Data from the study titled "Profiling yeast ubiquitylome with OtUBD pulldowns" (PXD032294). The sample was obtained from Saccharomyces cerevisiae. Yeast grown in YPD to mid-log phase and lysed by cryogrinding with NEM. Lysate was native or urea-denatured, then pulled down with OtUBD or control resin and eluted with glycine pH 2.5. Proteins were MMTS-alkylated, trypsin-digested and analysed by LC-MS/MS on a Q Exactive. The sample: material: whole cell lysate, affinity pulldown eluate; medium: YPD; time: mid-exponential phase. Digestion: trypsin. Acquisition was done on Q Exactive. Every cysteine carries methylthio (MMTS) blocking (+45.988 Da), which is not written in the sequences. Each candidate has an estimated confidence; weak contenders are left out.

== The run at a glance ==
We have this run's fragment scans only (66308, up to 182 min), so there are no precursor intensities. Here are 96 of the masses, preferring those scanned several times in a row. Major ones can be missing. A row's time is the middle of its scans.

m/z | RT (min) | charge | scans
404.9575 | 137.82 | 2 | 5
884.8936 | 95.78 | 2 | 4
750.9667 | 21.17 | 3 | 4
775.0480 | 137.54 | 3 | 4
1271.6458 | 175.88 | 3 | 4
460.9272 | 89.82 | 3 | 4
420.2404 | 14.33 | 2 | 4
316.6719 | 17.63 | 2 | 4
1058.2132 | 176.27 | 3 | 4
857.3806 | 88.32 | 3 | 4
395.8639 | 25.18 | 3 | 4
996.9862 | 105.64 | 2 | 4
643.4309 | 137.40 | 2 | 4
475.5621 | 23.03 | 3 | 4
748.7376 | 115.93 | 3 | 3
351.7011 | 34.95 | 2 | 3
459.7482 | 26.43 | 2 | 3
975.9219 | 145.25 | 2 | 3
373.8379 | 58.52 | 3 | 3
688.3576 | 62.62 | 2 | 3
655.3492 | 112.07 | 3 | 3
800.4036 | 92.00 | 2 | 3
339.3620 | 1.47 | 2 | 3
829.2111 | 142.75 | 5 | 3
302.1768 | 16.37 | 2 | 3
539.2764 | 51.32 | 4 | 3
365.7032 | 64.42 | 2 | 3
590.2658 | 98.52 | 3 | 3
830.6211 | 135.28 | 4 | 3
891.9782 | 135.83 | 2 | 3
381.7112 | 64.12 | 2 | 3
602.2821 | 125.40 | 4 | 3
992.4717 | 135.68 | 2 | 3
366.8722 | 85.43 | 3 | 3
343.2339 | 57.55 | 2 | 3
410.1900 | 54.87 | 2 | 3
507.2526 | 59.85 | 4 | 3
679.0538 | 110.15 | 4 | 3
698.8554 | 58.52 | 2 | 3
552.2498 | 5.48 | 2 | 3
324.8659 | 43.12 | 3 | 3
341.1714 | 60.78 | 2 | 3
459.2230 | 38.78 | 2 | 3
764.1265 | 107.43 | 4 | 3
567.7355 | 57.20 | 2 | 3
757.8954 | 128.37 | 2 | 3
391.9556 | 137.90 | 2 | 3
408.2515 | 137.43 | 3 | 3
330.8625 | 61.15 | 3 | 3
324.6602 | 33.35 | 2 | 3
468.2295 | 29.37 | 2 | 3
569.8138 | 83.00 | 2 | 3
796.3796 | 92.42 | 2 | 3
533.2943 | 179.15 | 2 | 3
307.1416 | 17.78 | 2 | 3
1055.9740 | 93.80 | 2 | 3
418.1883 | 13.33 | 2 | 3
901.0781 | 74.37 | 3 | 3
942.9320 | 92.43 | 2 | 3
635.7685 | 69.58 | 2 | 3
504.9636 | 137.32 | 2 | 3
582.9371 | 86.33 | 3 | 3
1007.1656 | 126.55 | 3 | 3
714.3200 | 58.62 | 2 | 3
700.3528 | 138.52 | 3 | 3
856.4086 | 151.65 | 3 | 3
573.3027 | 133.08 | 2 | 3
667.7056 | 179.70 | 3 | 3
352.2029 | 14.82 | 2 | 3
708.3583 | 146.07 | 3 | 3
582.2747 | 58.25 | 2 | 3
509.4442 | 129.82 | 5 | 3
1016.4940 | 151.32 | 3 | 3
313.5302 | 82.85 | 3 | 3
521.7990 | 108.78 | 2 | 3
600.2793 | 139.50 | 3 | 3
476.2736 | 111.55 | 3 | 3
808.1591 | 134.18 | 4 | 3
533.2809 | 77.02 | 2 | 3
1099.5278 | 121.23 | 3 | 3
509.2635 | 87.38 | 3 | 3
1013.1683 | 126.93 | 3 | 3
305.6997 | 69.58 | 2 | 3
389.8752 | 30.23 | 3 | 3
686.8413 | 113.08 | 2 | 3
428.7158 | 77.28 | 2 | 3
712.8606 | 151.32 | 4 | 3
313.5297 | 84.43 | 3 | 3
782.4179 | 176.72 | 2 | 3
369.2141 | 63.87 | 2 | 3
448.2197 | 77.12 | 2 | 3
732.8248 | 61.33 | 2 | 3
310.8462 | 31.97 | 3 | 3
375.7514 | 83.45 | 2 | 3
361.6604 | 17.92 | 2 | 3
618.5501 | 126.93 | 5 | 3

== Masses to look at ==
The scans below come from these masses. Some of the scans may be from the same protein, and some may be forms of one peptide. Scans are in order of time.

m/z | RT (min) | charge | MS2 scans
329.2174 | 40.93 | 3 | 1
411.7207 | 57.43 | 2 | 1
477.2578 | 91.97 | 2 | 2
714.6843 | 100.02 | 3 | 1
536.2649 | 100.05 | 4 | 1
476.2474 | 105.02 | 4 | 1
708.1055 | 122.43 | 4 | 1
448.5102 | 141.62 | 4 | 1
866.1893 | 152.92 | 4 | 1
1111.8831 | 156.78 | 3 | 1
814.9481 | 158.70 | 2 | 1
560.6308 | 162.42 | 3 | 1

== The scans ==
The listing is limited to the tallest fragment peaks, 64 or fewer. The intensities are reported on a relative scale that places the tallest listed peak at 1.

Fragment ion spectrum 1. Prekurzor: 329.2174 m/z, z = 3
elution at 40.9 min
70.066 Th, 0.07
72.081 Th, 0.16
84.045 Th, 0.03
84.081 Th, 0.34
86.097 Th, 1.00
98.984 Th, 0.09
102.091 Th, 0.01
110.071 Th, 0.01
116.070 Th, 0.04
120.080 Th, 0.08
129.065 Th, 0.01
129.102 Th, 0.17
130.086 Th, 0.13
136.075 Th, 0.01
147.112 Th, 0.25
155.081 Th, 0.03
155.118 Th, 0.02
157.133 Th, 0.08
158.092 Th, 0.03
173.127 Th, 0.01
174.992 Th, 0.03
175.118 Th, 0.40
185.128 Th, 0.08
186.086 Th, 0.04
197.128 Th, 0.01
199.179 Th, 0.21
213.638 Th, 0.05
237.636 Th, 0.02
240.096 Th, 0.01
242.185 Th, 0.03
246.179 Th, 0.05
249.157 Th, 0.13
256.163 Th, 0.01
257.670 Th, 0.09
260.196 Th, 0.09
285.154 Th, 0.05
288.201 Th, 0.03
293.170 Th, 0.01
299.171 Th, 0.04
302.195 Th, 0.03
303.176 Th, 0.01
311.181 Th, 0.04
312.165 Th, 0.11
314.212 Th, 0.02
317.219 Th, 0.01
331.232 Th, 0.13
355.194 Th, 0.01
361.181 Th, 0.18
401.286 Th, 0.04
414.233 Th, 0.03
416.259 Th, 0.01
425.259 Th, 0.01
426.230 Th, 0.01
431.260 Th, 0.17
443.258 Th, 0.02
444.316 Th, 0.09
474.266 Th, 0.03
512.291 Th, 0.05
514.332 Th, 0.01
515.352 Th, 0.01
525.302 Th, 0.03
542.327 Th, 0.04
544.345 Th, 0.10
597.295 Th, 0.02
Matches: {"KKDVALAIK": "99%"}
Source protein: Alpha-1,3/1,6-mannosyltransferase ALG2 (ALG2, P43636)
Marked peaks: 86.097 [immonium L/I] | 84.081 [immonium K-NH3] | 147.112 [y1] | 129.102 [b2^2] | 72.081 [immonium V] | 130.086 [y1-NH3] | 331.232 [y3] | 444.316 [y4] | 260.196 [y2] | 157.133 [internal AL-CO] | 185.128 [internal AL] | 542.327 [b5] | 414.233 [internal KDVA] | 525.302 [b5-NH3] | 242.185 [y2-H2O] | 515.352 [y5] | 256.163 [internal ALA] | 355.194 [b3-NH3] | 514.332 [a5]

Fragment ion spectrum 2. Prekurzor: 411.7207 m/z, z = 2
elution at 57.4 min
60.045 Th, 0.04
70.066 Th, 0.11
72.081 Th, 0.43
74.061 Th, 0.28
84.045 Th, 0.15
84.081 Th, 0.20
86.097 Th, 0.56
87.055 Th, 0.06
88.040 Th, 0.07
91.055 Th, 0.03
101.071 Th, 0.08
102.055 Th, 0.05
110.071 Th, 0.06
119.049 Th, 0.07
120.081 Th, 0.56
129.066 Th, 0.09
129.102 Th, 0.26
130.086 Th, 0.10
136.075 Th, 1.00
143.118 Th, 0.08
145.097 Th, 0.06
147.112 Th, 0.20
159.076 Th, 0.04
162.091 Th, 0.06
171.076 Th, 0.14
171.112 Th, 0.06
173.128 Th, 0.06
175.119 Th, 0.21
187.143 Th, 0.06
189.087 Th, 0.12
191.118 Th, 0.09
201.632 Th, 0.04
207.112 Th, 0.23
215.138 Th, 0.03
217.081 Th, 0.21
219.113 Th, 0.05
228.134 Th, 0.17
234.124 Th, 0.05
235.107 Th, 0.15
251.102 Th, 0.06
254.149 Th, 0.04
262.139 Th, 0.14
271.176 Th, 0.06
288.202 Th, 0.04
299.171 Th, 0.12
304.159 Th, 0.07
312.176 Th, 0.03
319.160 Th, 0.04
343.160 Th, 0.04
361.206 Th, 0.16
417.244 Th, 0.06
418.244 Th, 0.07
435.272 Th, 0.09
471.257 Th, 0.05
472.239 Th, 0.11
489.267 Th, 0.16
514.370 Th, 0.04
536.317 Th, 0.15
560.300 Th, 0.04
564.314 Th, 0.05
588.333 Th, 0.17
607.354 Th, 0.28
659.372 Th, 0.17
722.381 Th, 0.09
Matches: {"SFGGIVDK": "60%"}
Source protein: GTPase-activating protein GYP8 (GYP8, P43570), if the peptide is right
Marked peaks: 120.081 [immonium F] | 86.097 [immonium L/I] | 72.081 [immonium V] | 129.102 [y1-H2O] | 207.112 [a2] | 84.081 [immonium K-NH3] | 147.112 [y1] | 588.333 [y6] | 228.134 [internal GGI] | 361.206 [y3] | 235.107 [b2] | 262.139 [y2] | 130.086 [y1-NH3] | 88.040 [immonium D] | 60.045 [a1]
Probable co-eluting peptide: TDATFIR/2 at m/z 412.22, with 175.119 [y1] | 217.081 [b2] | 288.202 [y2] | 435.272 [y3] | 536.317 [y4] | 607.354 [y5] | 722.381 [y6]

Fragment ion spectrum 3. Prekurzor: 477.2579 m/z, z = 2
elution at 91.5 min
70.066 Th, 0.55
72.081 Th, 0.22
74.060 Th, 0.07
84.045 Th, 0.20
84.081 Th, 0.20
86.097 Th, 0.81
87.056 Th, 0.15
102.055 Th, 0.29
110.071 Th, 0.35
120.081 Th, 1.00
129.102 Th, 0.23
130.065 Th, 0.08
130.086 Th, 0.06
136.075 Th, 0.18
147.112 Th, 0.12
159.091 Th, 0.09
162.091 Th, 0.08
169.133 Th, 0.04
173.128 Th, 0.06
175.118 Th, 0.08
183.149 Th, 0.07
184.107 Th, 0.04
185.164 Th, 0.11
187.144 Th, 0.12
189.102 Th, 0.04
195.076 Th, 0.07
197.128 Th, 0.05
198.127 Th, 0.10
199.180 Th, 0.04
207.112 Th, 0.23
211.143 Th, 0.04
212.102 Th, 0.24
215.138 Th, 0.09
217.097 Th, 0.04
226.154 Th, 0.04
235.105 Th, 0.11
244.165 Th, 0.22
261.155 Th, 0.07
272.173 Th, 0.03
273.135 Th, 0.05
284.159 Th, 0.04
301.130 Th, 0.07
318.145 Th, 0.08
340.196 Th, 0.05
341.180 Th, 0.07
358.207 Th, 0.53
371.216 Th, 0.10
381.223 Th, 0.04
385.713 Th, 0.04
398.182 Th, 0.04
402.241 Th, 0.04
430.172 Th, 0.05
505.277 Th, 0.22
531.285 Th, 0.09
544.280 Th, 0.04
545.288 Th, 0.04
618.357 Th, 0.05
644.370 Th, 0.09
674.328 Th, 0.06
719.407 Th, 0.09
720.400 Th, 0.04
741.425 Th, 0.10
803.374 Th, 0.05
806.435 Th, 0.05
Matches: {"FSTLFPNK": "99%"}
Source protein: N-terminal acetyltransferase B complex subunit MDM20 (MDM20, Q12387)
Marked peaks: 120.081 [immonium F] | 86.097 [immonium L/I] | 70.066 [immonium P] | 358.207 [y3] | 212.102 [internal PN] | 207.112 [a2] | 129.102 [y1-H2O] | 505.277 [y4] | 84.081 [immonium K-NH3] | 87.056 [immonium N] | 147.112 [y1] | 187.144 [internal TL-CO] | 235.105 [b2] | 719.407 [y6] | 215.138 [internal TL] | 318.145 [b3-H2O] | 261.155 [y2] | 74.060 [immonium T] | 341.180 [y3-NH3] | 130.086 [y1-NH3] | 806.435 [y7] | 197.128 [internal TL-H2O] | 618.357 [y5] | 340.196 [y3-H2O] | 217.097 [b2-H2O] | 184.107 [internal PN-CO]

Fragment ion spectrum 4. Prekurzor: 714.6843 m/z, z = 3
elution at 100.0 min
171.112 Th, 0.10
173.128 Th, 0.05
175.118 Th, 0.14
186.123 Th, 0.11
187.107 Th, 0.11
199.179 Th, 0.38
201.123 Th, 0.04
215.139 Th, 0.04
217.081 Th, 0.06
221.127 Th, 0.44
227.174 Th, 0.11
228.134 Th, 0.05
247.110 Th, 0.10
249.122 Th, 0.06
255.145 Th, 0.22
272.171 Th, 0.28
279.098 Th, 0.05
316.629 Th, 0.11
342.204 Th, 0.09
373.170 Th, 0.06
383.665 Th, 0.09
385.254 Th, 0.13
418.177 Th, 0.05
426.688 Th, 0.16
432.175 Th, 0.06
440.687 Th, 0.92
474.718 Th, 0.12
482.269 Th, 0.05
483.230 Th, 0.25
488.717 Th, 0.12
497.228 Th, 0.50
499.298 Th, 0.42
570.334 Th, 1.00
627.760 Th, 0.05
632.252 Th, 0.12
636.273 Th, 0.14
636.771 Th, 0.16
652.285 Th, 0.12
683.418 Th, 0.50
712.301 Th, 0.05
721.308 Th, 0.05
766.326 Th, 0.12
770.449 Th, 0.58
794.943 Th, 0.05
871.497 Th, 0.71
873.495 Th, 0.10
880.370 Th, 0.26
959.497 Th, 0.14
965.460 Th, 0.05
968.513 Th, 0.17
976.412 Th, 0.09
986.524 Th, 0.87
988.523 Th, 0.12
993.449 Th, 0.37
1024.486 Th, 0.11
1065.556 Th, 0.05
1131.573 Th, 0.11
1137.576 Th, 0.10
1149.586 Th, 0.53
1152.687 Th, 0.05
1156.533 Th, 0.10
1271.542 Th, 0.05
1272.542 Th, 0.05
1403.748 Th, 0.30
Matches: {"TFHEHNNLYDTSLANLPR": "99%"}
Source protein: N-terminal acetyltransferase B complex subunit MDM20 (MDM20, Q12387)
Marked peaks: 570.334 [y5] | 440.687 [b7^2] | 986.524 [y9] | 871.497 [y8] | 770.449 [y7] | 1149.586 [y10] | 497.228 [b8^2] | 683.418 [y6] | 221.127 [a2] | 499.298 [y4] | 993.449 [b8] | 272.171 [y2] | 880.370 [b7] | 255.145 [y2-NH3] | 968.513 [y9-H2O] | 636.771 [b10^2 13C] | 175.118 [y1] | 636.273 [b10^2] | 385.254 [y3] | 488.717 [b8-NH3^2] | 766.326 [b6] | 652.285 [b5] | 1131.573 [y10-H2O] | 383.665 [b6^2] | 217.081 [internal DT] | 249.122 [b2] | 432.175 [b7-NH3^2] | 228.134 [internal NL] | 279.098 [internal YD] | 1272.542 [b10 13C] | 1271.542 [b10] | 965.460 [a8] | 627.760 [b10-NH3^2] | 482.269 [y4-NH3] | 173.128 [internal SL-CO] | 721.308 [b12-H2O^2] | 201.123 [internal SL]

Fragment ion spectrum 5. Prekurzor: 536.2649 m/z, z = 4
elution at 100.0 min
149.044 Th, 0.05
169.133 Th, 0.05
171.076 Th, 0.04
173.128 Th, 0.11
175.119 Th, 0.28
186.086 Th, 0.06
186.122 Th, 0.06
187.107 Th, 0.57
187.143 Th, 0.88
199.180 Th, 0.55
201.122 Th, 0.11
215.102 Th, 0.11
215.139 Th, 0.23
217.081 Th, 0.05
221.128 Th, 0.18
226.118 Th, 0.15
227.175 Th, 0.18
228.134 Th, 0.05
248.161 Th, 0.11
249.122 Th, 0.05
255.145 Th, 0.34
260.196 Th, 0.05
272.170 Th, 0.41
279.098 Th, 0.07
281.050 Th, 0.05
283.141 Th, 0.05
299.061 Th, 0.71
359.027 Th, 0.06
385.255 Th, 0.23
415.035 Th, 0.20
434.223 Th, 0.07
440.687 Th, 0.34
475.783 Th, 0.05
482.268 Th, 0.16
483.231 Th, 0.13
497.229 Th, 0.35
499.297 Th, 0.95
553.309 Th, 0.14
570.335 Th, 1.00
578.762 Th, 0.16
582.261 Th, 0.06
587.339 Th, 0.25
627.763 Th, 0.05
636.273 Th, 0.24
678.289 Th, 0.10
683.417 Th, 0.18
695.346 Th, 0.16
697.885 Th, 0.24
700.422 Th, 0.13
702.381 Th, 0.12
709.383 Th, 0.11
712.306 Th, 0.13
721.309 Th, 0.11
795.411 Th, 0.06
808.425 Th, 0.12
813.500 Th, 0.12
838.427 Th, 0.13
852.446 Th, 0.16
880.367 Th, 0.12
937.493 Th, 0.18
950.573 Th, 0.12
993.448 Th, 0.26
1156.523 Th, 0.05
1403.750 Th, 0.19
Same neutral mass as scan 4, at another charge and at about the same time. Recurring here: that scan's b8^2, b10^2, y1, y2, y3, y4, y5 and y6.
Matches: {"TFHEHNNLYDTSLANLPR": "99%"}
Source protein: N-terminal acetyltransferase B complex subunit MDM20 (MDM20, Q12387)
Marked peaks: 570.335 [y5] | 499.297 [y4] | 272.170 [y2] | 497.229 [b8^2] | 255.145 [y2-NH3] | 440.687 [b7^2] | 175.119 [y1] | 993.448 [b8] | 636.273 [b10^2] | 385.255 [y3] | 221.128 [a2] | 683.417 [y6] | 482.268 [y4-NH3] | 578.762 [b9^2] | 553.309 [y5-NH3] | 880.367 [b7] | 201.122 [internal SL] | 721.309 [b12-H2O^2] | 173.128 [internal SL-CO] | 678.289 [b11-NH3^2] | 279.098 [internal YD] | 186.086 [internal AN] | 627.763 [b10-NH3^2] | 217.081 [internal DT] | 228.134 [internal NL] | 1156.523 [b9] | 249.122 [b2]

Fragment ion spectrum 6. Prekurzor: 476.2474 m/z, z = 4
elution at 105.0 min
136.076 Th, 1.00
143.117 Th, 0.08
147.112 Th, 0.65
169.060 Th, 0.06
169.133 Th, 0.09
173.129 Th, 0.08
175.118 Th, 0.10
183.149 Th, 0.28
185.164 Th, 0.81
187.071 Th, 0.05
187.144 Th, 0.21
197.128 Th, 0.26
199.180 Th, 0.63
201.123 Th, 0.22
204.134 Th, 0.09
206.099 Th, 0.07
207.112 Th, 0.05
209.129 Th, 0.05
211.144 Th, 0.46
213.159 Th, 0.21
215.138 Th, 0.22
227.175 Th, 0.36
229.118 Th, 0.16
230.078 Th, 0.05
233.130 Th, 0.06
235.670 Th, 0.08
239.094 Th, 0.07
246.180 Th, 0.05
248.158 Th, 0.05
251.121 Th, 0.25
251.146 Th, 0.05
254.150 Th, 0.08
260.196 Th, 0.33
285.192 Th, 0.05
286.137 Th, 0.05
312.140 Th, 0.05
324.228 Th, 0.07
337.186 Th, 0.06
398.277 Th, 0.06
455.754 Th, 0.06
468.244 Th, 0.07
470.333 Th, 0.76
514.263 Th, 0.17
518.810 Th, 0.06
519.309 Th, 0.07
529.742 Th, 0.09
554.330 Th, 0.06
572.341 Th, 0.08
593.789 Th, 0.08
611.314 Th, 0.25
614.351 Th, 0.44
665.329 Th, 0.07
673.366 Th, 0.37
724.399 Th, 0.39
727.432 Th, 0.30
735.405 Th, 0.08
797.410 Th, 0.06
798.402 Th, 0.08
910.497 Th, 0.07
Matches: not identified

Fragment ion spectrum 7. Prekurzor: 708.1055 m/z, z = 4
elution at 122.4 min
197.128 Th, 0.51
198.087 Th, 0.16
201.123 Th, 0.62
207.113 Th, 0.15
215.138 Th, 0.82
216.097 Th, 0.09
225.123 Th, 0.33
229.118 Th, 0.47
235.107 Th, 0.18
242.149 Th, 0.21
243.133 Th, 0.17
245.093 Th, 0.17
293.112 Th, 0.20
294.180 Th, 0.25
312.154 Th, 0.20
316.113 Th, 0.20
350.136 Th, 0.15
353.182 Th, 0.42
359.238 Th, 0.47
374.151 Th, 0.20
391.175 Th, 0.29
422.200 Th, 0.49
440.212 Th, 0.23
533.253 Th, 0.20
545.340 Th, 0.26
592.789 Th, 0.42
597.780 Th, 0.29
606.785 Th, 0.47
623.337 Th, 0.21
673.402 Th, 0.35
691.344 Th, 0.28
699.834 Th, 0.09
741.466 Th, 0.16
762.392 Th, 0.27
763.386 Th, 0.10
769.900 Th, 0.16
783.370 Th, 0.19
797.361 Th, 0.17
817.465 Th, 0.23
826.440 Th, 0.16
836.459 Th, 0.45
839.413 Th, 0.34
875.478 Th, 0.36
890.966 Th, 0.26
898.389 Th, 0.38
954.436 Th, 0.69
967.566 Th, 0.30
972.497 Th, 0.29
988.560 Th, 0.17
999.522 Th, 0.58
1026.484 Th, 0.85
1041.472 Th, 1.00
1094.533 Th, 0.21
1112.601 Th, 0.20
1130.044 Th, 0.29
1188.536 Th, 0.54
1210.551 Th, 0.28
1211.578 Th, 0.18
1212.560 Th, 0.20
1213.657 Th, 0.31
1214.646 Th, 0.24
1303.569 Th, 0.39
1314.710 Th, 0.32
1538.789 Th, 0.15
Matches: {"ELQSLADEYELSHTTIYYQEIKR": "99%"}
Source protein: Alpha-1,3/1,6-mannosyltransferase ALG2 (ALG2, P43636)
Marked peaks: 215.138 [a2] | 999.522 [y7] | 836.459 [y6] | 353.182 [b3-H2O] | 673.402 [y5] | 225.123 [b2-H2O] | 1314.710 [y10] | 1213.657 [y9] | 972.497 [y15^2] | 1130.044 [y18^2] | 545.340 [y4] | 890.966 [y14^2] | 440.212 [b4-H2O] | 1094.533 [y17^2] | 1112.601 [y8] | 316.113 [internal ADE] | 243.133 [b2] | 826.440 [y13^2] | 769.900 [y12^2] | 1538.789 [y12]

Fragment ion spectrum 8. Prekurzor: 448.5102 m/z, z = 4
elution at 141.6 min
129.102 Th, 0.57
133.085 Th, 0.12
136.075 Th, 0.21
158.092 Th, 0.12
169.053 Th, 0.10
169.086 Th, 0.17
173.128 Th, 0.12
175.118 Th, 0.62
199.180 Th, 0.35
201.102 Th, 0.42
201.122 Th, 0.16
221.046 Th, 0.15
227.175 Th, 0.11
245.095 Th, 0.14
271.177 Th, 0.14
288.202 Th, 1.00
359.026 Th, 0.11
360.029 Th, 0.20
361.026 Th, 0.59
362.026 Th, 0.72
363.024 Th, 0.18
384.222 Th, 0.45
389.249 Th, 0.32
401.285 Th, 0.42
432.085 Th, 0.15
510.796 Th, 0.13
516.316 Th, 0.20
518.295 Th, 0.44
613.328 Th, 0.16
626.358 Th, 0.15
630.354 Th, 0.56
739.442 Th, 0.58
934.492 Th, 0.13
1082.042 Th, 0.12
Matches: none found

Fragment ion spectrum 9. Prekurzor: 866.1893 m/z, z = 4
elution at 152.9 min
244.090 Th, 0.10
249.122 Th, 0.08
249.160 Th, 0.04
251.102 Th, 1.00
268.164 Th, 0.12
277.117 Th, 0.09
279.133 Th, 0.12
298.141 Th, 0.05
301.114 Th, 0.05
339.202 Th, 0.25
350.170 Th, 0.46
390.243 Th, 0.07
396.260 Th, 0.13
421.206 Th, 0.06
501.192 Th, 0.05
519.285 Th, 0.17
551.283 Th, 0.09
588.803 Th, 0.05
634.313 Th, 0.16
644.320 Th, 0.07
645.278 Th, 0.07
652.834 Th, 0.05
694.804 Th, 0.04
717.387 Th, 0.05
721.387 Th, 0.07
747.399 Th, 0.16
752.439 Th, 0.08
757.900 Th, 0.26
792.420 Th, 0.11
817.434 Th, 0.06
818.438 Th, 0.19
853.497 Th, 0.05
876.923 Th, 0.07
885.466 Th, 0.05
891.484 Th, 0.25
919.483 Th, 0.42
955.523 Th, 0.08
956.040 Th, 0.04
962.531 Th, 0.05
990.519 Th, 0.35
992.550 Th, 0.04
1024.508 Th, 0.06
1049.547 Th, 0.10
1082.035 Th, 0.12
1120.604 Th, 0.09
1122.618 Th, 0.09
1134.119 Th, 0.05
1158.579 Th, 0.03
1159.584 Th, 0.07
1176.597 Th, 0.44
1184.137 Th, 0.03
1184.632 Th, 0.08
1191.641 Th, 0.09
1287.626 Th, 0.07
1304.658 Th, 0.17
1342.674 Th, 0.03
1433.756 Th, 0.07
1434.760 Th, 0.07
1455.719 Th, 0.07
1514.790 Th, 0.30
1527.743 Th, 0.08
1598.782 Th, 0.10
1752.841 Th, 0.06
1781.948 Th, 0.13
Matches: {"SYVAGENESSATGWLKPAVPIQWATAIDESRK": "99%"}
Source protein: Alpha-1,3/1,6-mannosyltransferase ALG2 (ALG2, P43636)
Marked peaks: 251.102 [b2] | 350.170 [b3] | 1176.597 [y10] | 919.483 [y8] | 990.519 [y9] | 1514.790 [y13] | 757.900 [y13^2] | 339.202 [internal PIQ] | 891.484 [y16^2] | 818.438 [y7] | 519.285 [y4] | 1304.658 [y11] | 634.313 [y5] | 747.399 [y6] | 396.260 [internal KPAV] | 1781.948 [y16] | 268.164 [internal PAV] | 244.090 [internal EN] | 1527.743 [b29-H2O^2] | 955.523 [y17^2] | 1184.632 [y21^2 13C] | 390.243 [y3] | 1287.626 [y11-NH3] | 644.320 [y11-NH3^2] | 421.206 [b4] | 652.834 [y11^2] | 588.803 [y10^2] | 301.114 [internal GEN] | 1184.137 [y21^2] | 1158.579 [y10-H2O]

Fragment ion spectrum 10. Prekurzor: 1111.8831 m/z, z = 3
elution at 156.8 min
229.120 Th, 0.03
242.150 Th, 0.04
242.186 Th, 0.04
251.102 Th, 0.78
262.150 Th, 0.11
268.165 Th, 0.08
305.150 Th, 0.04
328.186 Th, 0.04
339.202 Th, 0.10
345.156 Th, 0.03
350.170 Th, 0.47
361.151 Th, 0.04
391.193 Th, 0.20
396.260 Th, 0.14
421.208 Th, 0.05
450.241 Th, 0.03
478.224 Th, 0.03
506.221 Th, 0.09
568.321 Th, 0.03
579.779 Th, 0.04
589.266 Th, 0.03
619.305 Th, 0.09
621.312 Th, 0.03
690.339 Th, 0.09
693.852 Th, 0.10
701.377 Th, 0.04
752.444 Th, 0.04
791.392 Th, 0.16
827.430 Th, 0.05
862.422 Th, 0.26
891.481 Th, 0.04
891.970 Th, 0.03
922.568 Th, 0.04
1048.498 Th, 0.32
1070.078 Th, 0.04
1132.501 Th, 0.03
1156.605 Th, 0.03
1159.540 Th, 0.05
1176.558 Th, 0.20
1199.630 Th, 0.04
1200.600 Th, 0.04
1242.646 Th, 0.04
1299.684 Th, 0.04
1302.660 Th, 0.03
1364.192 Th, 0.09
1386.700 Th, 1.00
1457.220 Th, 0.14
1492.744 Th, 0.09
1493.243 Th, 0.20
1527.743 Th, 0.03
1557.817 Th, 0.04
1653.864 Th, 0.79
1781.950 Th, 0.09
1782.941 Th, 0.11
Against scan 9, this peptide measures about 128.10 Da lighter. Shared peaks include scan 9's b2, b3 and b4. Moved by the same mass: scan 9's y3 to 262.150 (y2 here), y4 to 391.193 (y3 here), y5 to 506.221 (y4 here), y6 to 619.305 (y5 here), y7 to 690.339 (y6 here).
Matches: {"SYVAGENESSATGWLKPAVPIQWATAIDESR": "99%"}
Source protein: Alpha-1,3/1,6-mannosyltransferase ALG2 (ALG2, P43636)
Marked peaks: 1386.700 [y12] | 1653.864 [y15] | 251.102 [b2] | 350.170 [b3] | 1048.498 [y9] | 862.422 [y8] | 1493.243 [y28^2 13C] | 1176.558 [y10] | 391.193 [y3] | 791.392 [y7] | 1457.220 [y27^2] | 396.260 [internal KPAV] | 1782.941 [y16 13C] | 262.150 [y2] | 339.202 [internal PIQ] | 693.852 [y12^2] | 1492.744 [y28^2] | 1364.192 [y25^2] | 506.221 [y4] | 619.305 [y5] | 690.339 [y6] | 1781.950 [y16] | 268.165 [internal PAV] | 421.208 [b4] | 827.430 [y15^2] | 1159.540 [y10-NH3] | 579.779 [y10-H2O^2] | 1242.646 [y23^2] | 242.186 [internal LK] | 242.150 [internal IQ] | 891.481 [y16^2] | 229.120 [internal ID] | 589.266 [b6-H2O] | 1527.743 [b29-H2O^2] | 345.156 [internal TGW] | 478.224 [b5]

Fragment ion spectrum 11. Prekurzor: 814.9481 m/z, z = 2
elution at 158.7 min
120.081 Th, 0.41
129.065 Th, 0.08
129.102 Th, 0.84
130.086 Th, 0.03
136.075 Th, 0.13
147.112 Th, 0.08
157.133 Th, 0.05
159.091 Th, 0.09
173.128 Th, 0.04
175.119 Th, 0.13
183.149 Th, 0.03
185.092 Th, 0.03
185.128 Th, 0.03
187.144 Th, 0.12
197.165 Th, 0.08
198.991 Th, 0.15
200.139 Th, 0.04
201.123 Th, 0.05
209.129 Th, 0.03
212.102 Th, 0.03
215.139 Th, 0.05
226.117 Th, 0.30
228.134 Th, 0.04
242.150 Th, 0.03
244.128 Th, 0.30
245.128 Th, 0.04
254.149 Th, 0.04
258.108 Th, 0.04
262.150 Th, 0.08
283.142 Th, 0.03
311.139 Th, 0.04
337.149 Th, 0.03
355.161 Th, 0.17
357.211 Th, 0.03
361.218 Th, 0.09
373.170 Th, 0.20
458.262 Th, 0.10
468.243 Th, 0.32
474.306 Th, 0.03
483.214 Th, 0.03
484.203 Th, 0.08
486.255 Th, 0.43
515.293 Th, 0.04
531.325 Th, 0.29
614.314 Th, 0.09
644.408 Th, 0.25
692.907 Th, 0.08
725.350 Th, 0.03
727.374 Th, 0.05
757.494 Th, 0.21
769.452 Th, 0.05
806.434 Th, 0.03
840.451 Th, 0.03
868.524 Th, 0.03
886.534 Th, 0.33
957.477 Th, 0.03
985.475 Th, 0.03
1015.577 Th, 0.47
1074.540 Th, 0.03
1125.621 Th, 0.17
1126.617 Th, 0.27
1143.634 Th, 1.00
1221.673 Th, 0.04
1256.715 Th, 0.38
Matches: {"(ac)-SDKIQEEILGLVSR": "99%"}
Source protein: N-terminal acetyltransferase B complex subunit MDM20 (MDM20, Q12387)
Marked peaks: 1143.634 [y10] | 1015.577 [y9] | 486.255 [b4] | 1256.715 [y11] | 886.534 [y8] | 468.243 [b4-H2O] | 244.128 [internal DK] | 531.325 [y5] | 1126.617 [y10-NH3] | 644.408 [y6] | 757.494 [y7] | 373.170 [b3] | 1125.621 [y10-H2O] | 355.161 [b3-H2O] | 175.119 [y1] | 458.262 [a4] | 614.314 [b5] | 361.218 [y3] | 262.150 [y2] | 692.907 [y12^2] | 258.108 [internal QE] | 806.434 [parent-NH3^2] | 985.475 [b8] | 357.211 [internal DKI] | 725.350 [b6-H2O] | 242.150 [internal IQ] | 474.306 [y4] | 868.524 [y8-H2O]

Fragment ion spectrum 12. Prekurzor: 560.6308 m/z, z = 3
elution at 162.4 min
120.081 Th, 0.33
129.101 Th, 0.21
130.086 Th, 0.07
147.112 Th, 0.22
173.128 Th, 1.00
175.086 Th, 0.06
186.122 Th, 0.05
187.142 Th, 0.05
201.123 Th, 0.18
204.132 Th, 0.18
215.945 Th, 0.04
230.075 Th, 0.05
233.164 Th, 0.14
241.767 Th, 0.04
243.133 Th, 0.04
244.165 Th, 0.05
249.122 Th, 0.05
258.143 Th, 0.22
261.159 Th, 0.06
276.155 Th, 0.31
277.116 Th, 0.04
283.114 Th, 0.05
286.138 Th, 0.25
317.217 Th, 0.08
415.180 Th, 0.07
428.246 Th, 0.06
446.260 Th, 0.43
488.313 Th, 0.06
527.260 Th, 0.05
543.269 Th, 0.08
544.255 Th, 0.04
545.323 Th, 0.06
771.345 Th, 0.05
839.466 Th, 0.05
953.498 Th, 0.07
Matches: {"SLEFLHNFFVELGK": "99%"}
Source protein: N-terminal acetyltransferase B complex subunit MDM20 (MDM20, Q12387)
Marked peaks: 173.128 [a2] | 446.260 [y4] | 120.081 [immonium F] | 147.112 [y1] | 129.101 [y1-H2O] | 204.132 [y2] | 201.123 [b2] | 233.164 [internal FL-CO] | 317.217 [y3] | 130.086 [y1-NH3] | 953.498 [y8] | 261.159 [internal FL] | 428.246 [y4-H2O] | 545.323 [y5] | 249.122 [internal EF-CO] | 839.466 [y7] | 527.260 [internal EFLH] | 186.122 [y2-H2O] | 243.133 [internal LE] | 277.116 [internal EF]

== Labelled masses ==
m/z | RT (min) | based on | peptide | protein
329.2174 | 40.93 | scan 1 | KKDVALAIK | ALG2
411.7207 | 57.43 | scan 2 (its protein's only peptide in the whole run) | SFGGIVDK (uncertain) | GYP8, if the peptide is right (rests on one peptide)
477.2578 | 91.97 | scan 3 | FSTLFPNK | MDM20
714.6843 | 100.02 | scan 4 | TFHEHNNLYDTSLANLPR | MDM20
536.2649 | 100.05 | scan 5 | TFHEHNNLYDTSLANLPR | MDM20
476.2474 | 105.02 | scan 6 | no label | -
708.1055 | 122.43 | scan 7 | ELQSLADEYELSHTTIYYQEIKR | ALG2
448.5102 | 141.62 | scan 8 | no label | -
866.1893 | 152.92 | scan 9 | SYVAGENESSATGWLKPAVPIQWATAIDESRK | ALG2
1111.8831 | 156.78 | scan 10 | SYVAGENESSATGWLKPAVPIQWATAIDESR | ALG2
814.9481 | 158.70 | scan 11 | (ac)-SDKIQEEILGLVSR | MDM20
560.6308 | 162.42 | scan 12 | SLEFLHNFFVELGK | MDM20

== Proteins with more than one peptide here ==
- Scans 1, 7, 9 and 10: 4 peptides of Alpha-1,3/1,6-mannosyltransferase ALG2 (ALG2, P43636). These scans cover residues 229-237, 271-293 and 365-396 of its 503 residues.
- Scans 3, 4, 5, 11 and 12: 4 peptides of N-terminal acetyltransferase B complex subunit MDM20 (MDM20, Q12387). These scans cover residues 2-15, 77-90, 483-490 and 498-515 of its 796 residues.